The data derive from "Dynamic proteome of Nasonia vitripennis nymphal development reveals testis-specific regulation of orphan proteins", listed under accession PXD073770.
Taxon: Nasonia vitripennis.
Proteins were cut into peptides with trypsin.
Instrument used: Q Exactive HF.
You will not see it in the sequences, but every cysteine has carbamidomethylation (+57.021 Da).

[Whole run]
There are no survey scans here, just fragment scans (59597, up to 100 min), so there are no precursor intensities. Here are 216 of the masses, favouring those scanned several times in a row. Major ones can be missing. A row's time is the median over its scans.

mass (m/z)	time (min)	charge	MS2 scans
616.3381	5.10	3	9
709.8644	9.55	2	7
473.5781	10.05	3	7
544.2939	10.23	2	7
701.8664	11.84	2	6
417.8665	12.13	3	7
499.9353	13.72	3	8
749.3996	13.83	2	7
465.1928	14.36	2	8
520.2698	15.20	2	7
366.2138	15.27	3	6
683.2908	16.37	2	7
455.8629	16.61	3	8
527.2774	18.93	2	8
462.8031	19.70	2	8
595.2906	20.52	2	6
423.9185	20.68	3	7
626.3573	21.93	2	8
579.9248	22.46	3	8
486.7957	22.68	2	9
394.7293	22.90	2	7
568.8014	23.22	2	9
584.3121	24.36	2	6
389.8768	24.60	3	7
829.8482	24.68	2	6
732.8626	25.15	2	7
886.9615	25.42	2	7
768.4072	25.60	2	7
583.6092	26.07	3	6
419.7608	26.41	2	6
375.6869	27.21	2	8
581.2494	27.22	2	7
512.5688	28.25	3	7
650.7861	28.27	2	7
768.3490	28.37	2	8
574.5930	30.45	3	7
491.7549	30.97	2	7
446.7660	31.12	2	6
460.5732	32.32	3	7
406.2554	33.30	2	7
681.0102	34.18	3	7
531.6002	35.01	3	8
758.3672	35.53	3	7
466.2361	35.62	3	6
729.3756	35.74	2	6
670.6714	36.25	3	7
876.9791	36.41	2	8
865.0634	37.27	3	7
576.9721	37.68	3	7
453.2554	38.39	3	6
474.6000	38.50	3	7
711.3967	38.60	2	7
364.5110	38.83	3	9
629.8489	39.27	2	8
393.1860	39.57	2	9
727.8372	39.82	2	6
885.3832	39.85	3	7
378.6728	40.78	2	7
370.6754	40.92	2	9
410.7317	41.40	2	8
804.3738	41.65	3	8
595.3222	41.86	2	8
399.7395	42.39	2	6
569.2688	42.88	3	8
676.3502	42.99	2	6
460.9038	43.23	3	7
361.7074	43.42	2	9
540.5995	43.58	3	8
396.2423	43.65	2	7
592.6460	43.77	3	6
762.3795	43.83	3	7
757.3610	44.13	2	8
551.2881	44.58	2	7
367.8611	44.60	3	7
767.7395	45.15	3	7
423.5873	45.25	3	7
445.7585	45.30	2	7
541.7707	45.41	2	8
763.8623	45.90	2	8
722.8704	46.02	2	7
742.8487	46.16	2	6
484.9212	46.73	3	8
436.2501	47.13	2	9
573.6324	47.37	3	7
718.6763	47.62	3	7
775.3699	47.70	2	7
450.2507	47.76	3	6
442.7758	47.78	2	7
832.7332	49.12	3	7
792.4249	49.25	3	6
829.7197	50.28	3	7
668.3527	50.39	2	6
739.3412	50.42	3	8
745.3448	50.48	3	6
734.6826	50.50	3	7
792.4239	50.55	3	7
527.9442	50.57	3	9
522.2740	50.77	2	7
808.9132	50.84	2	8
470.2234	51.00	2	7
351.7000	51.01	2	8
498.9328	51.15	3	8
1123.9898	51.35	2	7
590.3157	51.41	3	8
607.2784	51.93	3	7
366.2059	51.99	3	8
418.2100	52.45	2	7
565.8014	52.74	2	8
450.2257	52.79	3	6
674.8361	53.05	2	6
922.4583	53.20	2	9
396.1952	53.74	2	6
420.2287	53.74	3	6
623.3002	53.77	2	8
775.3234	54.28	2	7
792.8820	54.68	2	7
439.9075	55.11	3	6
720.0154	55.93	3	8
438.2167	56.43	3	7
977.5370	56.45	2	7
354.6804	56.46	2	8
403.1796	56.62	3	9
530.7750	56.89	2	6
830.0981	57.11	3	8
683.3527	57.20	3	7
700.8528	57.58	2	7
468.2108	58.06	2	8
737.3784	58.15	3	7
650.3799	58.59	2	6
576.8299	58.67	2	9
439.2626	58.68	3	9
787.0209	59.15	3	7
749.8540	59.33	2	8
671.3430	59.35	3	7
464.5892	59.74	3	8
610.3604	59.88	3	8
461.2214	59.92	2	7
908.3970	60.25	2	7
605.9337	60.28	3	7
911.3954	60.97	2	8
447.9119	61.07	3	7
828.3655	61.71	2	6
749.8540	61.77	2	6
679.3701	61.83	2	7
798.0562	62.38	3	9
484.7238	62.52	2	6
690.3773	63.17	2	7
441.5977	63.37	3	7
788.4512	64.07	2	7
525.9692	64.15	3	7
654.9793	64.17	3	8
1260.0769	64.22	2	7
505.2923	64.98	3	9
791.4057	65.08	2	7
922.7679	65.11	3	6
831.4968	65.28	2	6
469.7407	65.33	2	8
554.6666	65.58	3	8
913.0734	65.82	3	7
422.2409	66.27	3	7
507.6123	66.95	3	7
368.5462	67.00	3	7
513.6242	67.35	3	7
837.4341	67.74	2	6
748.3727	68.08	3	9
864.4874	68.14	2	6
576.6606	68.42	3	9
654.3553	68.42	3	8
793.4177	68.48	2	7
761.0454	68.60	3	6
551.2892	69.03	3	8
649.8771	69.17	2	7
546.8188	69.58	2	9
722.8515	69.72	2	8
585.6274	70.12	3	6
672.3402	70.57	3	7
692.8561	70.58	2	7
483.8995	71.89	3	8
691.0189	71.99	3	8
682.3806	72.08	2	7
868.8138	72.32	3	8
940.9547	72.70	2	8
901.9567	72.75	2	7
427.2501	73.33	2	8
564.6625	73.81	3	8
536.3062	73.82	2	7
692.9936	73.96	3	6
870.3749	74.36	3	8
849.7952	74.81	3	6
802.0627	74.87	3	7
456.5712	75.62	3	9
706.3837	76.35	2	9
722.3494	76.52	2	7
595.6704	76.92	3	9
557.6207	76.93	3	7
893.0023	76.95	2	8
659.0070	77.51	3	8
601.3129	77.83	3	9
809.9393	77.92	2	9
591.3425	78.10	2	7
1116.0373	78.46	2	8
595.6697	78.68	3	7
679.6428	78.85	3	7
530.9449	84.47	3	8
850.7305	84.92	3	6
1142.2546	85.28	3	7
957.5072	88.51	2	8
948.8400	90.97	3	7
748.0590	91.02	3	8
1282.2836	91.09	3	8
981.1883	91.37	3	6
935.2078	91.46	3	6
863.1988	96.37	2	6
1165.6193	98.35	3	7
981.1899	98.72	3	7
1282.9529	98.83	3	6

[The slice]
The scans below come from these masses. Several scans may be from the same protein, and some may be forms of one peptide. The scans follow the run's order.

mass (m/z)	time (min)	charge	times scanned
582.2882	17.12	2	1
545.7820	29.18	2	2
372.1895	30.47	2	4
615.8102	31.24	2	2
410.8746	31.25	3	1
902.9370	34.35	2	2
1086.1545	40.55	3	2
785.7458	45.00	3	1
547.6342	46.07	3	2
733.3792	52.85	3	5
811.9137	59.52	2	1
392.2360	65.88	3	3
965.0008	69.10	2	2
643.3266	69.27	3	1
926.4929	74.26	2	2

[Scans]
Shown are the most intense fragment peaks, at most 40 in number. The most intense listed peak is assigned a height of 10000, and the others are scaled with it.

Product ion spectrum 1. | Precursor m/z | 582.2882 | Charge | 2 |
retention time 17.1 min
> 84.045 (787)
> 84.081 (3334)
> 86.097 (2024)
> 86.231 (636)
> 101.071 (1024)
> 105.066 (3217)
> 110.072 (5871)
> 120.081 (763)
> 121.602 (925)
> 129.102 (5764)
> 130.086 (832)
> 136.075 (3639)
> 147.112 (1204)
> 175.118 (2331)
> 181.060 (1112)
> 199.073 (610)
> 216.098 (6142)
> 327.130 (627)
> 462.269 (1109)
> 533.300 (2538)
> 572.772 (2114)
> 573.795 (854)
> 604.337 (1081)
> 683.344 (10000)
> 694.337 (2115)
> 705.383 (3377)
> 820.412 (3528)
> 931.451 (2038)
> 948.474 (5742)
Match: SQQDTAASISR [very high, 99%]
Marked peaks:
  216.098 b2
  948.474 y9
  820.412 y8
  705.383 y7
  533.300 y5
  175.118 y1
  931.451 y9-NH3
  86.097 immonium L/I
  462.269 y4
  604.337 y6
  101.071 immonium Q
  84.045 immonium Q-NH3
  327.130 b3-NH3
  199.073 b2-NH3

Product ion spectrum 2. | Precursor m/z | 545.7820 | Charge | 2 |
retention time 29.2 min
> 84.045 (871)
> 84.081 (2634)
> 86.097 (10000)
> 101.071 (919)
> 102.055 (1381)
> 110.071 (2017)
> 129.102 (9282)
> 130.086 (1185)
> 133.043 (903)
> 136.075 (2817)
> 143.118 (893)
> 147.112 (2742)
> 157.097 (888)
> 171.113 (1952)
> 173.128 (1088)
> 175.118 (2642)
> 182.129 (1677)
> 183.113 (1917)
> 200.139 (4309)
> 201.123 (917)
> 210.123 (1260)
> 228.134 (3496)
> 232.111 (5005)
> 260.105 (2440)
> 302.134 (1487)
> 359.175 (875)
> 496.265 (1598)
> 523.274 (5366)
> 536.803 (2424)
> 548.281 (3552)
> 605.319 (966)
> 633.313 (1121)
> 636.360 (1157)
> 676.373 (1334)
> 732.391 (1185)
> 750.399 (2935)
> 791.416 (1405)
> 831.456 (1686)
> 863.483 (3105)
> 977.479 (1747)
Match: LGESVETVEK [high, 85%]; alternatively CVVVGDGTVGK [very low, 5%]
Marked peaks (top candidate):
  86.097 immonium L/I
  129.102 y1-H2O
  147.112 y1
  84.081 immonium K-NH3
  171.113 b2
  977.479 y9
  791.416 y7
  102.055 immonium E
  130.086 y1-NH3
  605.319 y5
  143.118 a2
  84.045 immonium E-H2O
Probable co-eluting peptide: QVINLPNHR (2+, m/z 545.81): y1 175.118, b2 228.134, y4 523.274, y5 636.360, y6 750.399, y7 863.483

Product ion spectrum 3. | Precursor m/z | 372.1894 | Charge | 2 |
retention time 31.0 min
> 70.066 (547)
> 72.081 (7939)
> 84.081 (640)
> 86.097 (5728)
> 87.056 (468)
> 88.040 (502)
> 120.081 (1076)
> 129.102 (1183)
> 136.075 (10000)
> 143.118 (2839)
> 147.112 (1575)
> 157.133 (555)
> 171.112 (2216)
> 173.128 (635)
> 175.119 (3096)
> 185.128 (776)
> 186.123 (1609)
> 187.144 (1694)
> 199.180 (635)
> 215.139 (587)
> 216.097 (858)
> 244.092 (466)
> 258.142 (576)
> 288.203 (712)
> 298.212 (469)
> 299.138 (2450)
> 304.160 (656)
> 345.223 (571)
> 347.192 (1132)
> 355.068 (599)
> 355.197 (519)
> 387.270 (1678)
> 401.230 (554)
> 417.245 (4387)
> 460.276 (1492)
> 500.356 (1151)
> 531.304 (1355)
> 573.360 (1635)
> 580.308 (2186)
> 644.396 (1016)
Match: none found

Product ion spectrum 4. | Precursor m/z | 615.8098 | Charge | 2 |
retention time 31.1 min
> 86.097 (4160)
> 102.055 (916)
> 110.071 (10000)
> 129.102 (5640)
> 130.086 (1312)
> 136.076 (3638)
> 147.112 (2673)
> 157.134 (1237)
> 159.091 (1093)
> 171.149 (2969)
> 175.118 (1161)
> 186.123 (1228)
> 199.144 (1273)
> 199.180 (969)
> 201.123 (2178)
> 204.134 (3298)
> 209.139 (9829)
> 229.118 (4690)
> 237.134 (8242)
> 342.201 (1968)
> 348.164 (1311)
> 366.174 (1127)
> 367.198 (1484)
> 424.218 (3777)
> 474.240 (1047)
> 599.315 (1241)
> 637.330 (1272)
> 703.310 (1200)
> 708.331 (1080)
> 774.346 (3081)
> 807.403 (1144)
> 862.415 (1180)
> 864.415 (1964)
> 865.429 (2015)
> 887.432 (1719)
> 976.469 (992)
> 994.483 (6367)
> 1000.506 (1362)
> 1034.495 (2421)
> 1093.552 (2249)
Match: HVELDNVGYGK [very high, 99%]
Marked peaks:
  110.071 immonium H
  209.139 a2
  237.134 b2
  994.483 y9
  129.102 y1-H2O
  86.097 immonium L/I
  424.218 y4
  136.076 immonium Y
  204.134 y2
  147.112 y1
  1093.552 y10
  864.415 b8
  367.198 y3
  130.086 y1-NH3
  348.164 b3-H2O
  637.330 y6
  186.123 y2-H2O
  807.403 b7
  366.174 b3
  708.331 b6
  976.469 y9-H2O
  102.055 immonium E
Probable co-eluting peptide: VEIIANDQGNR (2+, m/z 614.82): y1 175.118, b2 229.118, b3 342.201, y4 474.240, y6 703.310, y7 774.346, y8 887.432

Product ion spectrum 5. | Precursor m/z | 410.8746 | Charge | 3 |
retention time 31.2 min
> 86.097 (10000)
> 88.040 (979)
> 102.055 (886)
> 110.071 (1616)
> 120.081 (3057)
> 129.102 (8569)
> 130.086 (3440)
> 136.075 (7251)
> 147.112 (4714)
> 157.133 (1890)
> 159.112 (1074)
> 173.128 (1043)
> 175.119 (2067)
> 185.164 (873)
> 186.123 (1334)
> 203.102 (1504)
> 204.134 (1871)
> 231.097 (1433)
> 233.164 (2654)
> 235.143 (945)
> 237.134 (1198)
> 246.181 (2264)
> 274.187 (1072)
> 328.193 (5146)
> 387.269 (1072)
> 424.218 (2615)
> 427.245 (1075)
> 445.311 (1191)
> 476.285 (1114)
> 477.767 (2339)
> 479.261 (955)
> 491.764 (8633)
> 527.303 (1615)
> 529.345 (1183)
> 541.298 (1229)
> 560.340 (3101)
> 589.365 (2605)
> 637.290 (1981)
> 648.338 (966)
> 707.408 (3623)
The same neutral mass as scan 4, at another charge and at about the same time. The peaks in common include scan 4's b2, y1, y2 and y4.
Match: HVELDNVGYGK [very high, 99%]
Marked peaks:
  86.097 immonium L/I
  129.102 y1-H2O
  136.075 immonium Y
  147.112 y1
  130.086 y1-NH3
  424.218 y4
  204.134 y2
  110.071 immonium H
  186.123 y2-H2O
  237.134 b2
  88.040 immonium D
  479.261 b4
  102.055 immonium E

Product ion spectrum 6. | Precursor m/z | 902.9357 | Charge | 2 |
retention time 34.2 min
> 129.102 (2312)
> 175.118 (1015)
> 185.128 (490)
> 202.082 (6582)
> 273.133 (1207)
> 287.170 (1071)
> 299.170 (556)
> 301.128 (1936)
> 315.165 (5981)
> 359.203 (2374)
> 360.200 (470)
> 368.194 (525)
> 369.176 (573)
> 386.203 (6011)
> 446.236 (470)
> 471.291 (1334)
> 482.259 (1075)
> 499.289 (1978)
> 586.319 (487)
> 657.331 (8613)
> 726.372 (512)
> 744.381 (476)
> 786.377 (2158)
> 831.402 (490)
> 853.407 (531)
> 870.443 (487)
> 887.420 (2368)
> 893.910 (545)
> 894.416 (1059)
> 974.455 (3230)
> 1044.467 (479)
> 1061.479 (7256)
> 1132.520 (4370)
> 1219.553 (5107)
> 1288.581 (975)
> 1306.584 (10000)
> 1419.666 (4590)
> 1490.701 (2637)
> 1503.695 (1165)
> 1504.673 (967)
Match: SNIALSSASSTEPNSPSR [very high, 99%]
Marked peaks:
  1306.584 y13
  657.331 y6
  1061.479 y10
  202.082 b2
  386.203 b4
  315.165 b3
  1219.553 y12
  1419.666 y14
  1132.520 y11
  974.455 y9
  1490.701 y15
  359.203 y3
  887.420 y8
  786.377 y7
  499.289 b5
  471.291 a5
  482.259 b5-NH3
  287.170 a3
  894.416 parent-NH3++
  175.118 y1
  1288.581 y13-H2O
  369.176 b4-NH3
  299.170 int(NIA)
  368.194 b4-H2O
  726.372 b8-H2O
  185.128 int(IA)
  586.319 b6
  1044.467 y10-NH3
  744.381 b8
  446.236 y4

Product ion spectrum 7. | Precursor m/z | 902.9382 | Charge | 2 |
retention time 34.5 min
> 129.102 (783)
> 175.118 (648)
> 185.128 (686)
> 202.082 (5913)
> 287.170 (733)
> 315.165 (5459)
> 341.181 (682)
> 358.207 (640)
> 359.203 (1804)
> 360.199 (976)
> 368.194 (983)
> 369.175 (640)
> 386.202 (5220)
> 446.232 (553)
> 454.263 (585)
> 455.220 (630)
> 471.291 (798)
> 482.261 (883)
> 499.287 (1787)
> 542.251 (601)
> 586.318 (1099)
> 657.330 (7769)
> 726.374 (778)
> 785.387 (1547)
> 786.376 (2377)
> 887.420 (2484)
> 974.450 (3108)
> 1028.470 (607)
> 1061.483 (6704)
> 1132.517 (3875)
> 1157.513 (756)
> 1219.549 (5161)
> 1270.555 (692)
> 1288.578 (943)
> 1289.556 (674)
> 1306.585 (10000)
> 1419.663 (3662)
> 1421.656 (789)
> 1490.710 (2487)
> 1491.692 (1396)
Same precursor as scan 6 and at about the same time. Shared peaks include scan 6's y8, y9, y10, y11, y12, y13, y14 and y15.
Match: SNIALSSASSTEPNSPSR [very high, 99%]
Marked peaks:
  1306.585 y13
  657.330 y6
  1061.483 y10
  202.082 b2
  315.165 b3
  386.202 b4
  1219.549 y12
  1132.517 y11
  1419.663 y14
  974.450 y9
  1490.710 y15
  887.420 y8
  786.376 y7
  359.203 y3
  499.287 b5
  586.318 b6
  368.194 b4-H2O
  1288.578 y13-H2O
  482.261 b5-NH3
  471.291 a5
  726.374 b8-H2O
  287.170 a3
  185.128 int(IA)
  1289.556 y13-NH3
  175.118 y1
  358.207 a4
  369.175 b4-NH3
  446.232 y4
Probable co-eluting peptide: LSAGAM[+15.9949]VENEPNVDGQR (2+, m/z 901.92): y3 360.199, y7 785.387, y9 1028.470, y10 1157.513

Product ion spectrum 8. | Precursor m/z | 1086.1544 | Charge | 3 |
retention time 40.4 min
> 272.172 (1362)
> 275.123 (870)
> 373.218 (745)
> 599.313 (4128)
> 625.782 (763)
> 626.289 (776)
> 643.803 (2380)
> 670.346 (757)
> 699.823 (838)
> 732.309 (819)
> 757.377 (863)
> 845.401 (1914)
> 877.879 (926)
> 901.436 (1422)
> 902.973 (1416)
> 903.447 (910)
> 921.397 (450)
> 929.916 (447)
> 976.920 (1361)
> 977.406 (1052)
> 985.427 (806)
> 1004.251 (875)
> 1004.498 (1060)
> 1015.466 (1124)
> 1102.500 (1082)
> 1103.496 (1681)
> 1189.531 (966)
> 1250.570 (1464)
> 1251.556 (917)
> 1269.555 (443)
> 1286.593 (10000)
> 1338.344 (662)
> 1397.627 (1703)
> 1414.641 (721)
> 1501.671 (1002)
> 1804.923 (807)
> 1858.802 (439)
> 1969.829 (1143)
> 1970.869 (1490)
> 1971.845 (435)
Match: HHNQSQLGSNFFGNGESQPSSNGSSAPETPR isolated at M+1 [very high, 99%]
Marked peaks:
  1286.593 y13
  599.313 y5
  643.803 y13++
  845.401 b7
  1397.627 b12
  1103.496 b10
  1250.570 b11
  901.436 y9
  272.172 y2
  976.920 b18-NH3++
  1969.829 b18
  1015.466 y10
  1102.500 y11
  1501.671 y15
  1189.531 y12
  877.879 b16++
  275.123 b2
  757.377 y7
  732.309 b6
  985.427 b18++
  626.289 b11++ isotope
  625.782 b11++
  670.346 y6
  373.218 y3
  1414.641 y14
  921.397 b17++
  929.916 y19++
  1269.555 y13-NH3
  1858.802 y19

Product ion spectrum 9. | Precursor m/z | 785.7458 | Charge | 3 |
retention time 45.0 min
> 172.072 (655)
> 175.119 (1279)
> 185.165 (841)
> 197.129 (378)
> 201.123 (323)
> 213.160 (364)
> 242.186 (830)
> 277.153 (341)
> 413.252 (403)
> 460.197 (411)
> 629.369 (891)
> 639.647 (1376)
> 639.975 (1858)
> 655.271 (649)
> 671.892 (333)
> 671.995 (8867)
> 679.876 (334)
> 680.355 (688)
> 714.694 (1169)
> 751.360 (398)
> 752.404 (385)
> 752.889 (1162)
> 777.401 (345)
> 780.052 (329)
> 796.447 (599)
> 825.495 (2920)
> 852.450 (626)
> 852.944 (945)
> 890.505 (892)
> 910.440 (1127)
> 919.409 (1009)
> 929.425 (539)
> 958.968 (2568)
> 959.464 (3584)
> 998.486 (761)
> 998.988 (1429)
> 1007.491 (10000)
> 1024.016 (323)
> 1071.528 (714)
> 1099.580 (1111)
Match: VLKPPGGGSSDIFGAGGEVNSPRR isolated at M+1 [high, 90%]
Marked peaks:
  1007.491 y21++
  671.995 y21+++
  959.464 y20++ isotope
  958.968 y20++
  998.988 y21-NH3++
  175.119 y1
  714.694 y22+++
  910.440 y19++
  1099.580 y11
  185.165 a2
  998.486 y21-H2O++
  1071.528 y22++
  680.355 y13++
  172.072 int(GGG)
  213.160 b2

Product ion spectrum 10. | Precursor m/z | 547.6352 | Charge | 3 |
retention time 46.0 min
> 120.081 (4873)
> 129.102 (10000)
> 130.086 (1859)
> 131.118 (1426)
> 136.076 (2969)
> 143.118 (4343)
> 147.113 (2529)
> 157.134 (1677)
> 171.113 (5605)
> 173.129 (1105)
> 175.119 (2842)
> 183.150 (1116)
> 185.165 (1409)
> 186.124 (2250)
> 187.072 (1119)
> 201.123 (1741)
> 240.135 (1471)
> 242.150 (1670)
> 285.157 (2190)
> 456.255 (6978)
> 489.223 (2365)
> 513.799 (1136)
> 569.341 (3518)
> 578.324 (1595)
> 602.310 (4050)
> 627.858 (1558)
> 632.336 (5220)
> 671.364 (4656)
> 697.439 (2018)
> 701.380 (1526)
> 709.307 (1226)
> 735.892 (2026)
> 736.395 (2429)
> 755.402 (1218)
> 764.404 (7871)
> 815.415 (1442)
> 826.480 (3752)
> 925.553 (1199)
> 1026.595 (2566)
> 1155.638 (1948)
Compared with scan 2, this peptide measures about 550.33 Da heavier. Recurring here: scan 2's b2. Moved by the same mass: that scan's y1 to 697.439 (y6 here), y5 to 1155.638 (y10 here).
Match: LGESVETVEKLPSPR [very high, 99%]
Marked peaks:
  764.404 y14++
  456.255 y4
  171.113 b2
  143.118 a2
  826.480 y7
  569.341 y5
  175.119 y1
  1026.595 y9
  736.395 y13++ isotope
  735.892 y13++
  697.439 y6
  1155.638 y10
  201.123 int(TV)
  578.324 y10++
  627.858 y11++
  815.415 b8
  755.402 y14-H2O++
  925.553 y8
  513.799 y9++
  187.072 int(GE)
  173.129 int(TV-CO)

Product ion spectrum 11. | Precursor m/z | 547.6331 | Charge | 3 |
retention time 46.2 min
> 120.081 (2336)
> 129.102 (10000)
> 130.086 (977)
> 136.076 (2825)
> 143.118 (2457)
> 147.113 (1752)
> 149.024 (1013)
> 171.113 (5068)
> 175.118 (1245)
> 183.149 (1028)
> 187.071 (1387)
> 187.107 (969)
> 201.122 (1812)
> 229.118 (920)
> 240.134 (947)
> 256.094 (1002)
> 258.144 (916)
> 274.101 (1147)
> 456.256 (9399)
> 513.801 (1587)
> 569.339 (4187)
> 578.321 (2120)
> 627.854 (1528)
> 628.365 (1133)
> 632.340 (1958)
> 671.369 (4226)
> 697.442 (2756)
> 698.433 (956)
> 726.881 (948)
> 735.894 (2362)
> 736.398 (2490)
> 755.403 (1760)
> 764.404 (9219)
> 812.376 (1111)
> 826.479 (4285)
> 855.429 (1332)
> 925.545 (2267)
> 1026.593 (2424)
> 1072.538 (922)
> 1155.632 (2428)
Same precursor as scan 10 and at about the same time. Recurring here: that scan's y8, y9, y9++, y10, y10++, y11++, y13++ and y14++.
Match: LGESVETVEKLPSPR [very high, 99%]
Marked peaks:
  456.256 y4
  764.404 y14++
  171.113 b2
  826.479 y7
  671.369 y12++
  569.339 y5
  736.398 y13++ isotope
  143.118 a2
  1155.632 y10
  1026.593 y9
  735.894 y13++
  925.545 y8
  578.321 y10++
  201.122 int(TV)
  755.403 y14-H2O++
  513.801 y9++
  627.854 y11++
  187.071 int(GE)
  175.118 y1
  274.101 int(GES)
  256.094 int(GES-H2O)
  187.107 int(SV)
  726.881 y13-H2O++
  240.134 int(EK-H2O)
  229.118 int(VE)
  258.144 int(EK)

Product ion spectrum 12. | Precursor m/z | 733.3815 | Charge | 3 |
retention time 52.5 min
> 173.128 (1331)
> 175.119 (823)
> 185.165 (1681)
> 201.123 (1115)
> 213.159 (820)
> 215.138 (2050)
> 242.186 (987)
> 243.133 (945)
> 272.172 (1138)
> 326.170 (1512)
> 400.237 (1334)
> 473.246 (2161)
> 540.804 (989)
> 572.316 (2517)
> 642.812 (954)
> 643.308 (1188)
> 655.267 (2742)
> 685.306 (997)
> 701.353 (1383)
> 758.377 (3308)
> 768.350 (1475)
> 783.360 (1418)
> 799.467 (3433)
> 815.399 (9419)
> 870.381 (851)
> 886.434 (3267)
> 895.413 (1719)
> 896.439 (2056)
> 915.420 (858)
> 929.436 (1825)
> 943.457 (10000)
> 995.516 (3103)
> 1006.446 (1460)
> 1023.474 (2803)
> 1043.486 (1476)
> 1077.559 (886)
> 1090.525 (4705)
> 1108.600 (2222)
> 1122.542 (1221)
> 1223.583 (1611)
Match: VLKPPGGGSSDIFGAGGEVNSPR [very high, 99%]
Marked peaks:
  943.457 y10
  815.399 y8
  1090.525 y11
  758.377 y7
  886.434 y9
  995.516 b11
  572.316 y5
  1108.600 b12
  473.246 y4
  929.436 y20++
  185.165 a2
  701.353 y6
  272.172 y2
  242.186 int(LK)
  175.119 y1
  213.159 b2

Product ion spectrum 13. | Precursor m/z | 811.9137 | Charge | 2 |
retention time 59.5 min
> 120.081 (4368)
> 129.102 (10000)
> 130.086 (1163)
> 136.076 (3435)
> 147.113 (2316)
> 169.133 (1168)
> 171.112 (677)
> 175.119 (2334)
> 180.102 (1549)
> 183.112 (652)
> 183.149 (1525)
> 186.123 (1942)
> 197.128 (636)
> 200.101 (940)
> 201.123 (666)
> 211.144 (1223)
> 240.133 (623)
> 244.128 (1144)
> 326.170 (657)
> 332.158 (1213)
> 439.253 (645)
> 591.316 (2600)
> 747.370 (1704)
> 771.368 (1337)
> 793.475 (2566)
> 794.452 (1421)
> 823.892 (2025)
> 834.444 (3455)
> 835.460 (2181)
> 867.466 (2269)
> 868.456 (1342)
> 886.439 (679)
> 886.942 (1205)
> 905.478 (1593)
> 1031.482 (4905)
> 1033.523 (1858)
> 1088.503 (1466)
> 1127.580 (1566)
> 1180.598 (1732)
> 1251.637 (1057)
Match: AQTAAFQAPSLAQYR [high, 90%]
Marked peaks:
  120.081 immonium F
  834.444 y7
  136.076 immonium Y
  175.119 y1
  1033.523 y9
  1180.598 y10
  905.478 y8
  771.368 b8-H2O
  244.128 int(TAA)
  1251.637 y11
  200.101 b2
  886.439 b9

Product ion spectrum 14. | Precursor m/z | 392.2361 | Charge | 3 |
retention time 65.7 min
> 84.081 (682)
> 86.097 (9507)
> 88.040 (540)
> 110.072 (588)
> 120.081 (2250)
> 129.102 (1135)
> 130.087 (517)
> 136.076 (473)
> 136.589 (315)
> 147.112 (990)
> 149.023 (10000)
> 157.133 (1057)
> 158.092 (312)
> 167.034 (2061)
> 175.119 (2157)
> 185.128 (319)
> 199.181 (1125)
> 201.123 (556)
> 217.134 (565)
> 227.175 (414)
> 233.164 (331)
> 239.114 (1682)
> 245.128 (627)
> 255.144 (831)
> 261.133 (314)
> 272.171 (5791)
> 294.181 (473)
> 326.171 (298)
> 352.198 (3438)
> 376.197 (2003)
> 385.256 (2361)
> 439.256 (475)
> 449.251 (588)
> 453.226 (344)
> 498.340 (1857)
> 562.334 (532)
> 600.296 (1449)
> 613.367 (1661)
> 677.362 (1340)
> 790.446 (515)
Match: THLPLDLLPR [very high, 99%]
Marked peaks:
  86.097 immonium L/I
  272.171 y2
  352.198 b3
  385.256 y3
  175.119 y1
  498.340 y4
  239.114 b2
  613.367 y5
  677.362 b6
  199.181 int(LL-CO)
  255.144 y2-NH3
  449.251 b4
  110.072 immonium H
  88.040 immonium D
  562.334 b5
  790.446 b7
  439.256 int(LPLD)
  227.175 int(LL)
  136.589 y2++
  158.092 y1-NH3
  326.171 int(PLD)

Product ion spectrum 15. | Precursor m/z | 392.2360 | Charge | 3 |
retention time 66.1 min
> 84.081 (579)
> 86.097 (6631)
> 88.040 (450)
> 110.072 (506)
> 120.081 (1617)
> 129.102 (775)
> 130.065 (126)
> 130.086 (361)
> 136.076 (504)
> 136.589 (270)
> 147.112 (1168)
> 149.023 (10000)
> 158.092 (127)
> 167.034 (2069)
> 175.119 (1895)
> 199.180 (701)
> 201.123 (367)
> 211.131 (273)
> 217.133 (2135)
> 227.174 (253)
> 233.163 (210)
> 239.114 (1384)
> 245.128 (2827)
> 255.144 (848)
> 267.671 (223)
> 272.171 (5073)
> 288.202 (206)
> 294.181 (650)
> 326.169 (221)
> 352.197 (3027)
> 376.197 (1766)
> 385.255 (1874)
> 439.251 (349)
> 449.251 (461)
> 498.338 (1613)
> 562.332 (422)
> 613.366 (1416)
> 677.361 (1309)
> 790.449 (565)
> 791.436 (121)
Same precursor as scan 14 and at about the same time. Recurring here: that scan's b6, b7, y1, y2, y2++, y3, y4 and y5.
Match: THLPLDLLPR [very high, 99%]
Marked peaks:
  86.097 immonium L/I
  272.171 y2
  352.197 b3
  175.119 y1
  385.255 y3
  498.338 y4
  613.366 y5
  239.114 b2
  677.361 b6
  255.144 y2-NH3
  199.180 int(LL-CO)
  790.449 b7
  110.072 immonium H
  449.251 b4
  88.040 immonium D
  562.332 b5
  439.251 int(LPLD)
  136.589 y2++
  227.174 int(LL)
  326.169 int(PLD)
  158.092 y1-NH3

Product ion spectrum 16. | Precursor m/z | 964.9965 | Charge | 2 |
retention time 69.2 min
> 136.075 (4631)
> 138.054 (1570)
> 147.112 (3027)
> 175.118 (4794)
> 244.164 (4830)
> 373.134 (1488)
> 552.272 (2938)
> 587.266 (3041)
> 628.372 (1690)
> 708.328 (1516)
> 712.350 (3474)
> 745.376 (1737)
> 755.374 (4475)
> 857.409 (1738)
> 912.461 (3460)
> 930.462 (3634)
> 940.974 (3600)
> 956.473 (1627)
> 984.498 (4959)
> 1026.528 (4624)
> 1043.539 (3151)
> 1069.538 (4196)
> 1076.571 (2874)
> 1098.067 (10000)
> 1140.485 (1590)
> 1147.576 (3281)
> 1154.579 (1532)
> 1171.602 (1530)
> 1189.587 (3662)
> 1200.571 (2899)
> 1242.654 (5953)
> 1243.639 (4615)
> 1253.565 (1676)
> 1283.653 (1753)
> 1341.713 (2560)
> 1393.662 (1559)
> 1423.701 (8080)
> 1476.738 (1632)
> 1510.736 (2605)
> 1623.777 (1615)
Match: LTDEQVAQLSDHLSFPK isolated at M+1 [very high, 99%]
Marked peaks:
  1242.654 y11
  244.164 y2
  1026.528 y9-NH3
  930.462 y8
  912.461 y8-H2O
  1043.539 y9
  587.266 b5
  147.112 y1
  1200.571 b11
  1341.713 y12
  857.409 y15++
  1154.579 y10-NH3
  1171.602 y10
  373.134 int(DEQ)

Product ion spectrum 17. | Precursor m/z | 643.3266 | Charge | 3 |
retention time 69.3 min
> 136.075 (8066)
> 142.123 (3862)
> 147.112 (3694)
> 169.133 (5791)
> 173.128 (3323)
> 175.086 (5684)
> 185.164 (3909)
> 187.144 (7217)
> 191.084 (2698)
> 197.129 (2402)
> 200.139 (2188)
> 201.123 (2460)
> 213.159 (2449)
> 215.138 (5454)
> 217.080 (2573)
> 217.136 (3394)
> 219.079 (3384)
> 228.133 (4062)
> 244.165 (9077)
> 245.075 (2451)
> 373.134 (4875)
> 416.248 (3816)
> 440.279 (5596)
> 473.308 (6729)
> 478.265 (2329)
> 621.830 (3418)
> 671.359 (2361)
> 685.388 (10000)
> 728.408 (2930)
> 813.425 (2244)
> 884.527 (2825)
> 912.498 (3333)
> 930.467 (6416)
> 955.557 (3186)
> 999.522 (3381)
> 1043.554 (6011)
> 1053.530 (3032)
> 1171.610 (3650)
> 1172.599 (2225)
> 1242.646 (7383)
Match: LTDEQVAQLSDHLSFPK [high, 90%]
Marked peaks:
  244.165 y2
  1242.646 y11
  187.144 a2
  930.467 y8
  1043.554 y9
  215.138 b2
  373.134 int(DEQ)
  147.112 y1
  1171.610 y10
  621.830 y11++
  728.408 y6
  197.129 b2-H2O
  671.359 y12++
  478.265 y4

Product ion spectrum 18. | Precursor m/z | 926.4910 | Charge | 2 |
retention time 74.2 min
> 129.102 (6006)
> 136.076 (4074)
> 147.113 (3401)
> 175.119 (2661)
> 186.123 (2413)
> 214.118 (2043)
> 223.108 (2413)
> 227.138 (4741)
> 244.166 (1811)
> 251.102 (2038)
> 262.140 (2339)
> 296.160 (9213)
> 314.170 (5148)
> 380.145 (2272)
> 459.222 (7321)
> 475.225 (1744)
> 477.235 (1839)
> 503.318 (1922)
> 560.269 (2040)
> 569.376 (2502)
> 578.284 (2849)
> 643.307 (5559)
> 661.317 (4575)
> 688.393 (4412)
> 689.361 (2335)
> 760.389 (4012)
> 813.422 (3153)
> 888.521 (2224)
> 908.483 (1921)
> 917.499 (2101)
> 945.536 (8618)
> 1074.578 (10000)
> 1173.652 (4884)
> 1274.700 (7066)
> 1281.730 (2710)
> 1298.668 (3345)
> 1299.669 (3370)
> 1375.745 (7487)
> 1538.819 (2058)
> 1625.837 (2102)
Match: [+42.0106]-AISYTTVEGSLGQKLDK [very high, 99%]
Marked peaks:
  1074.578 y10
  296.160 b3-H2O
  945.536 y9
  1375.745 y13
  459.222 b4-H2O
  1274.700 y12
  129.102 y1-H2O
  314.170 b3
  1173.652 y11
  227.138 b2
  661.317 b6-H2O
  688.393 y6
  136.076 immonium Y
  760.389 b7-H2O
  147.113 y1
  813.422 y15++
  578.284 b5
  223.108 int(SY-CO)
  262.140 y2
  888.521 y8
  1625.837 y15
  1538.819 y14
  560.269 b5-H2O
  251.102 int(SY)
  503.318 y4
  477.235 b4

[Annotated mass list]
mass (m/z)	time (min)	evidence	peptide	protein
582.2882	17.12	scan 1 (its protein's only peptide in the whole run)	SQQDTAASISR	Exosome complex component 10 homolog (A0A7M7T6Q1) (rests on one peptide)
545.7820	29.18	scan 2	LGESVETVEK	Sulfotransferase domain-containing protein (A0A7M7GCU1)
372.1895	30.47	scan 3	unassigned	-
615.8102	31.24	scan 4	HVELDNVGYGK	Microtubule-associated protein Jupiter (A0A7M7IR73)
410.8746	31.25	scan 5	HVELDNVGYGK	Microtubule-associated protein Jupiter (A0A7M7IR73)
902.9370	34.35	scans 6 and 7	SNIALSSASSTEPNSPSR	Microtubule-associated protein Jupiter (A0A7M7IR73)
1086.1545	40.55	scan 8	HHNQSQLGSNFFGNGESQPSSNGSSAPETPR isolated at M+1	Microtubule-associated protein Jupiter (A0A7M7IR73)
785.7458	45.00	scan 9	VLKPPGGGSSDIFGAGGEVNSPRR isolated at M+1	Microtubule-associated protein Jupiter (A0A7M7IR73)
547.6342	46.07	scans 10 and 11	LGESVETVEKLPSPR	Sulfotransferase domain-containing protein (A0A7M7GCU1)
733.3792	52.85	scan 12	VLKPPGGGSSDIFGAGGEVNSPR	Microtubule-associated protein Jupiter (A0A7M7IR73)
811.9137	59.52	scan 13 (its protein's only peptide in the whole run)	AQTAAFQAPSLAQYR	PDZ domain-containing protein (A0A7M7G3H0) (rests on one peptide)
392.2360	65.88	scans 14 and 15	THLPLDLLPR	Sulfotransferase domain-containing protein (A0A7M7GCU1)
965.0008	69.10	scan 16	LTDEQVAQLSDHLSFPK isolated at M+1	Sulfotransferase domain-containing protein (A0A7M7GCU1)
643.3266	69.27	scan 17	LTDEQVAQLSDHLSFPK	Sulfotransferase domain-containing protein (A0A7M7GCU1)
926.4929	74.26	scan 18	[+42.0106]-AISYTTVEGSLGQKLDK	Sulfotransferase domain-containing protein (A0A7M7GCU1)

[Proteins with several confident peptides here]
- Scans 2, 10, 11, 14, 15, 16, 17 and 18: 5 peptides of Sulfotransferase domain-containing protein (100116480, A0A7M7GCU1). These scans cover residues 2-18, 116-130, 134-143 and 240-256 of its 326 residues.
- Scans 4, 5, 6, 7, 8, 9 and 12: 5 peptides of Microtubule-associated protein Jupiter (A0A7M7IR73). These scans cover residues 9-19, 22-45, 48-78 and 110-127 of its 263 residues.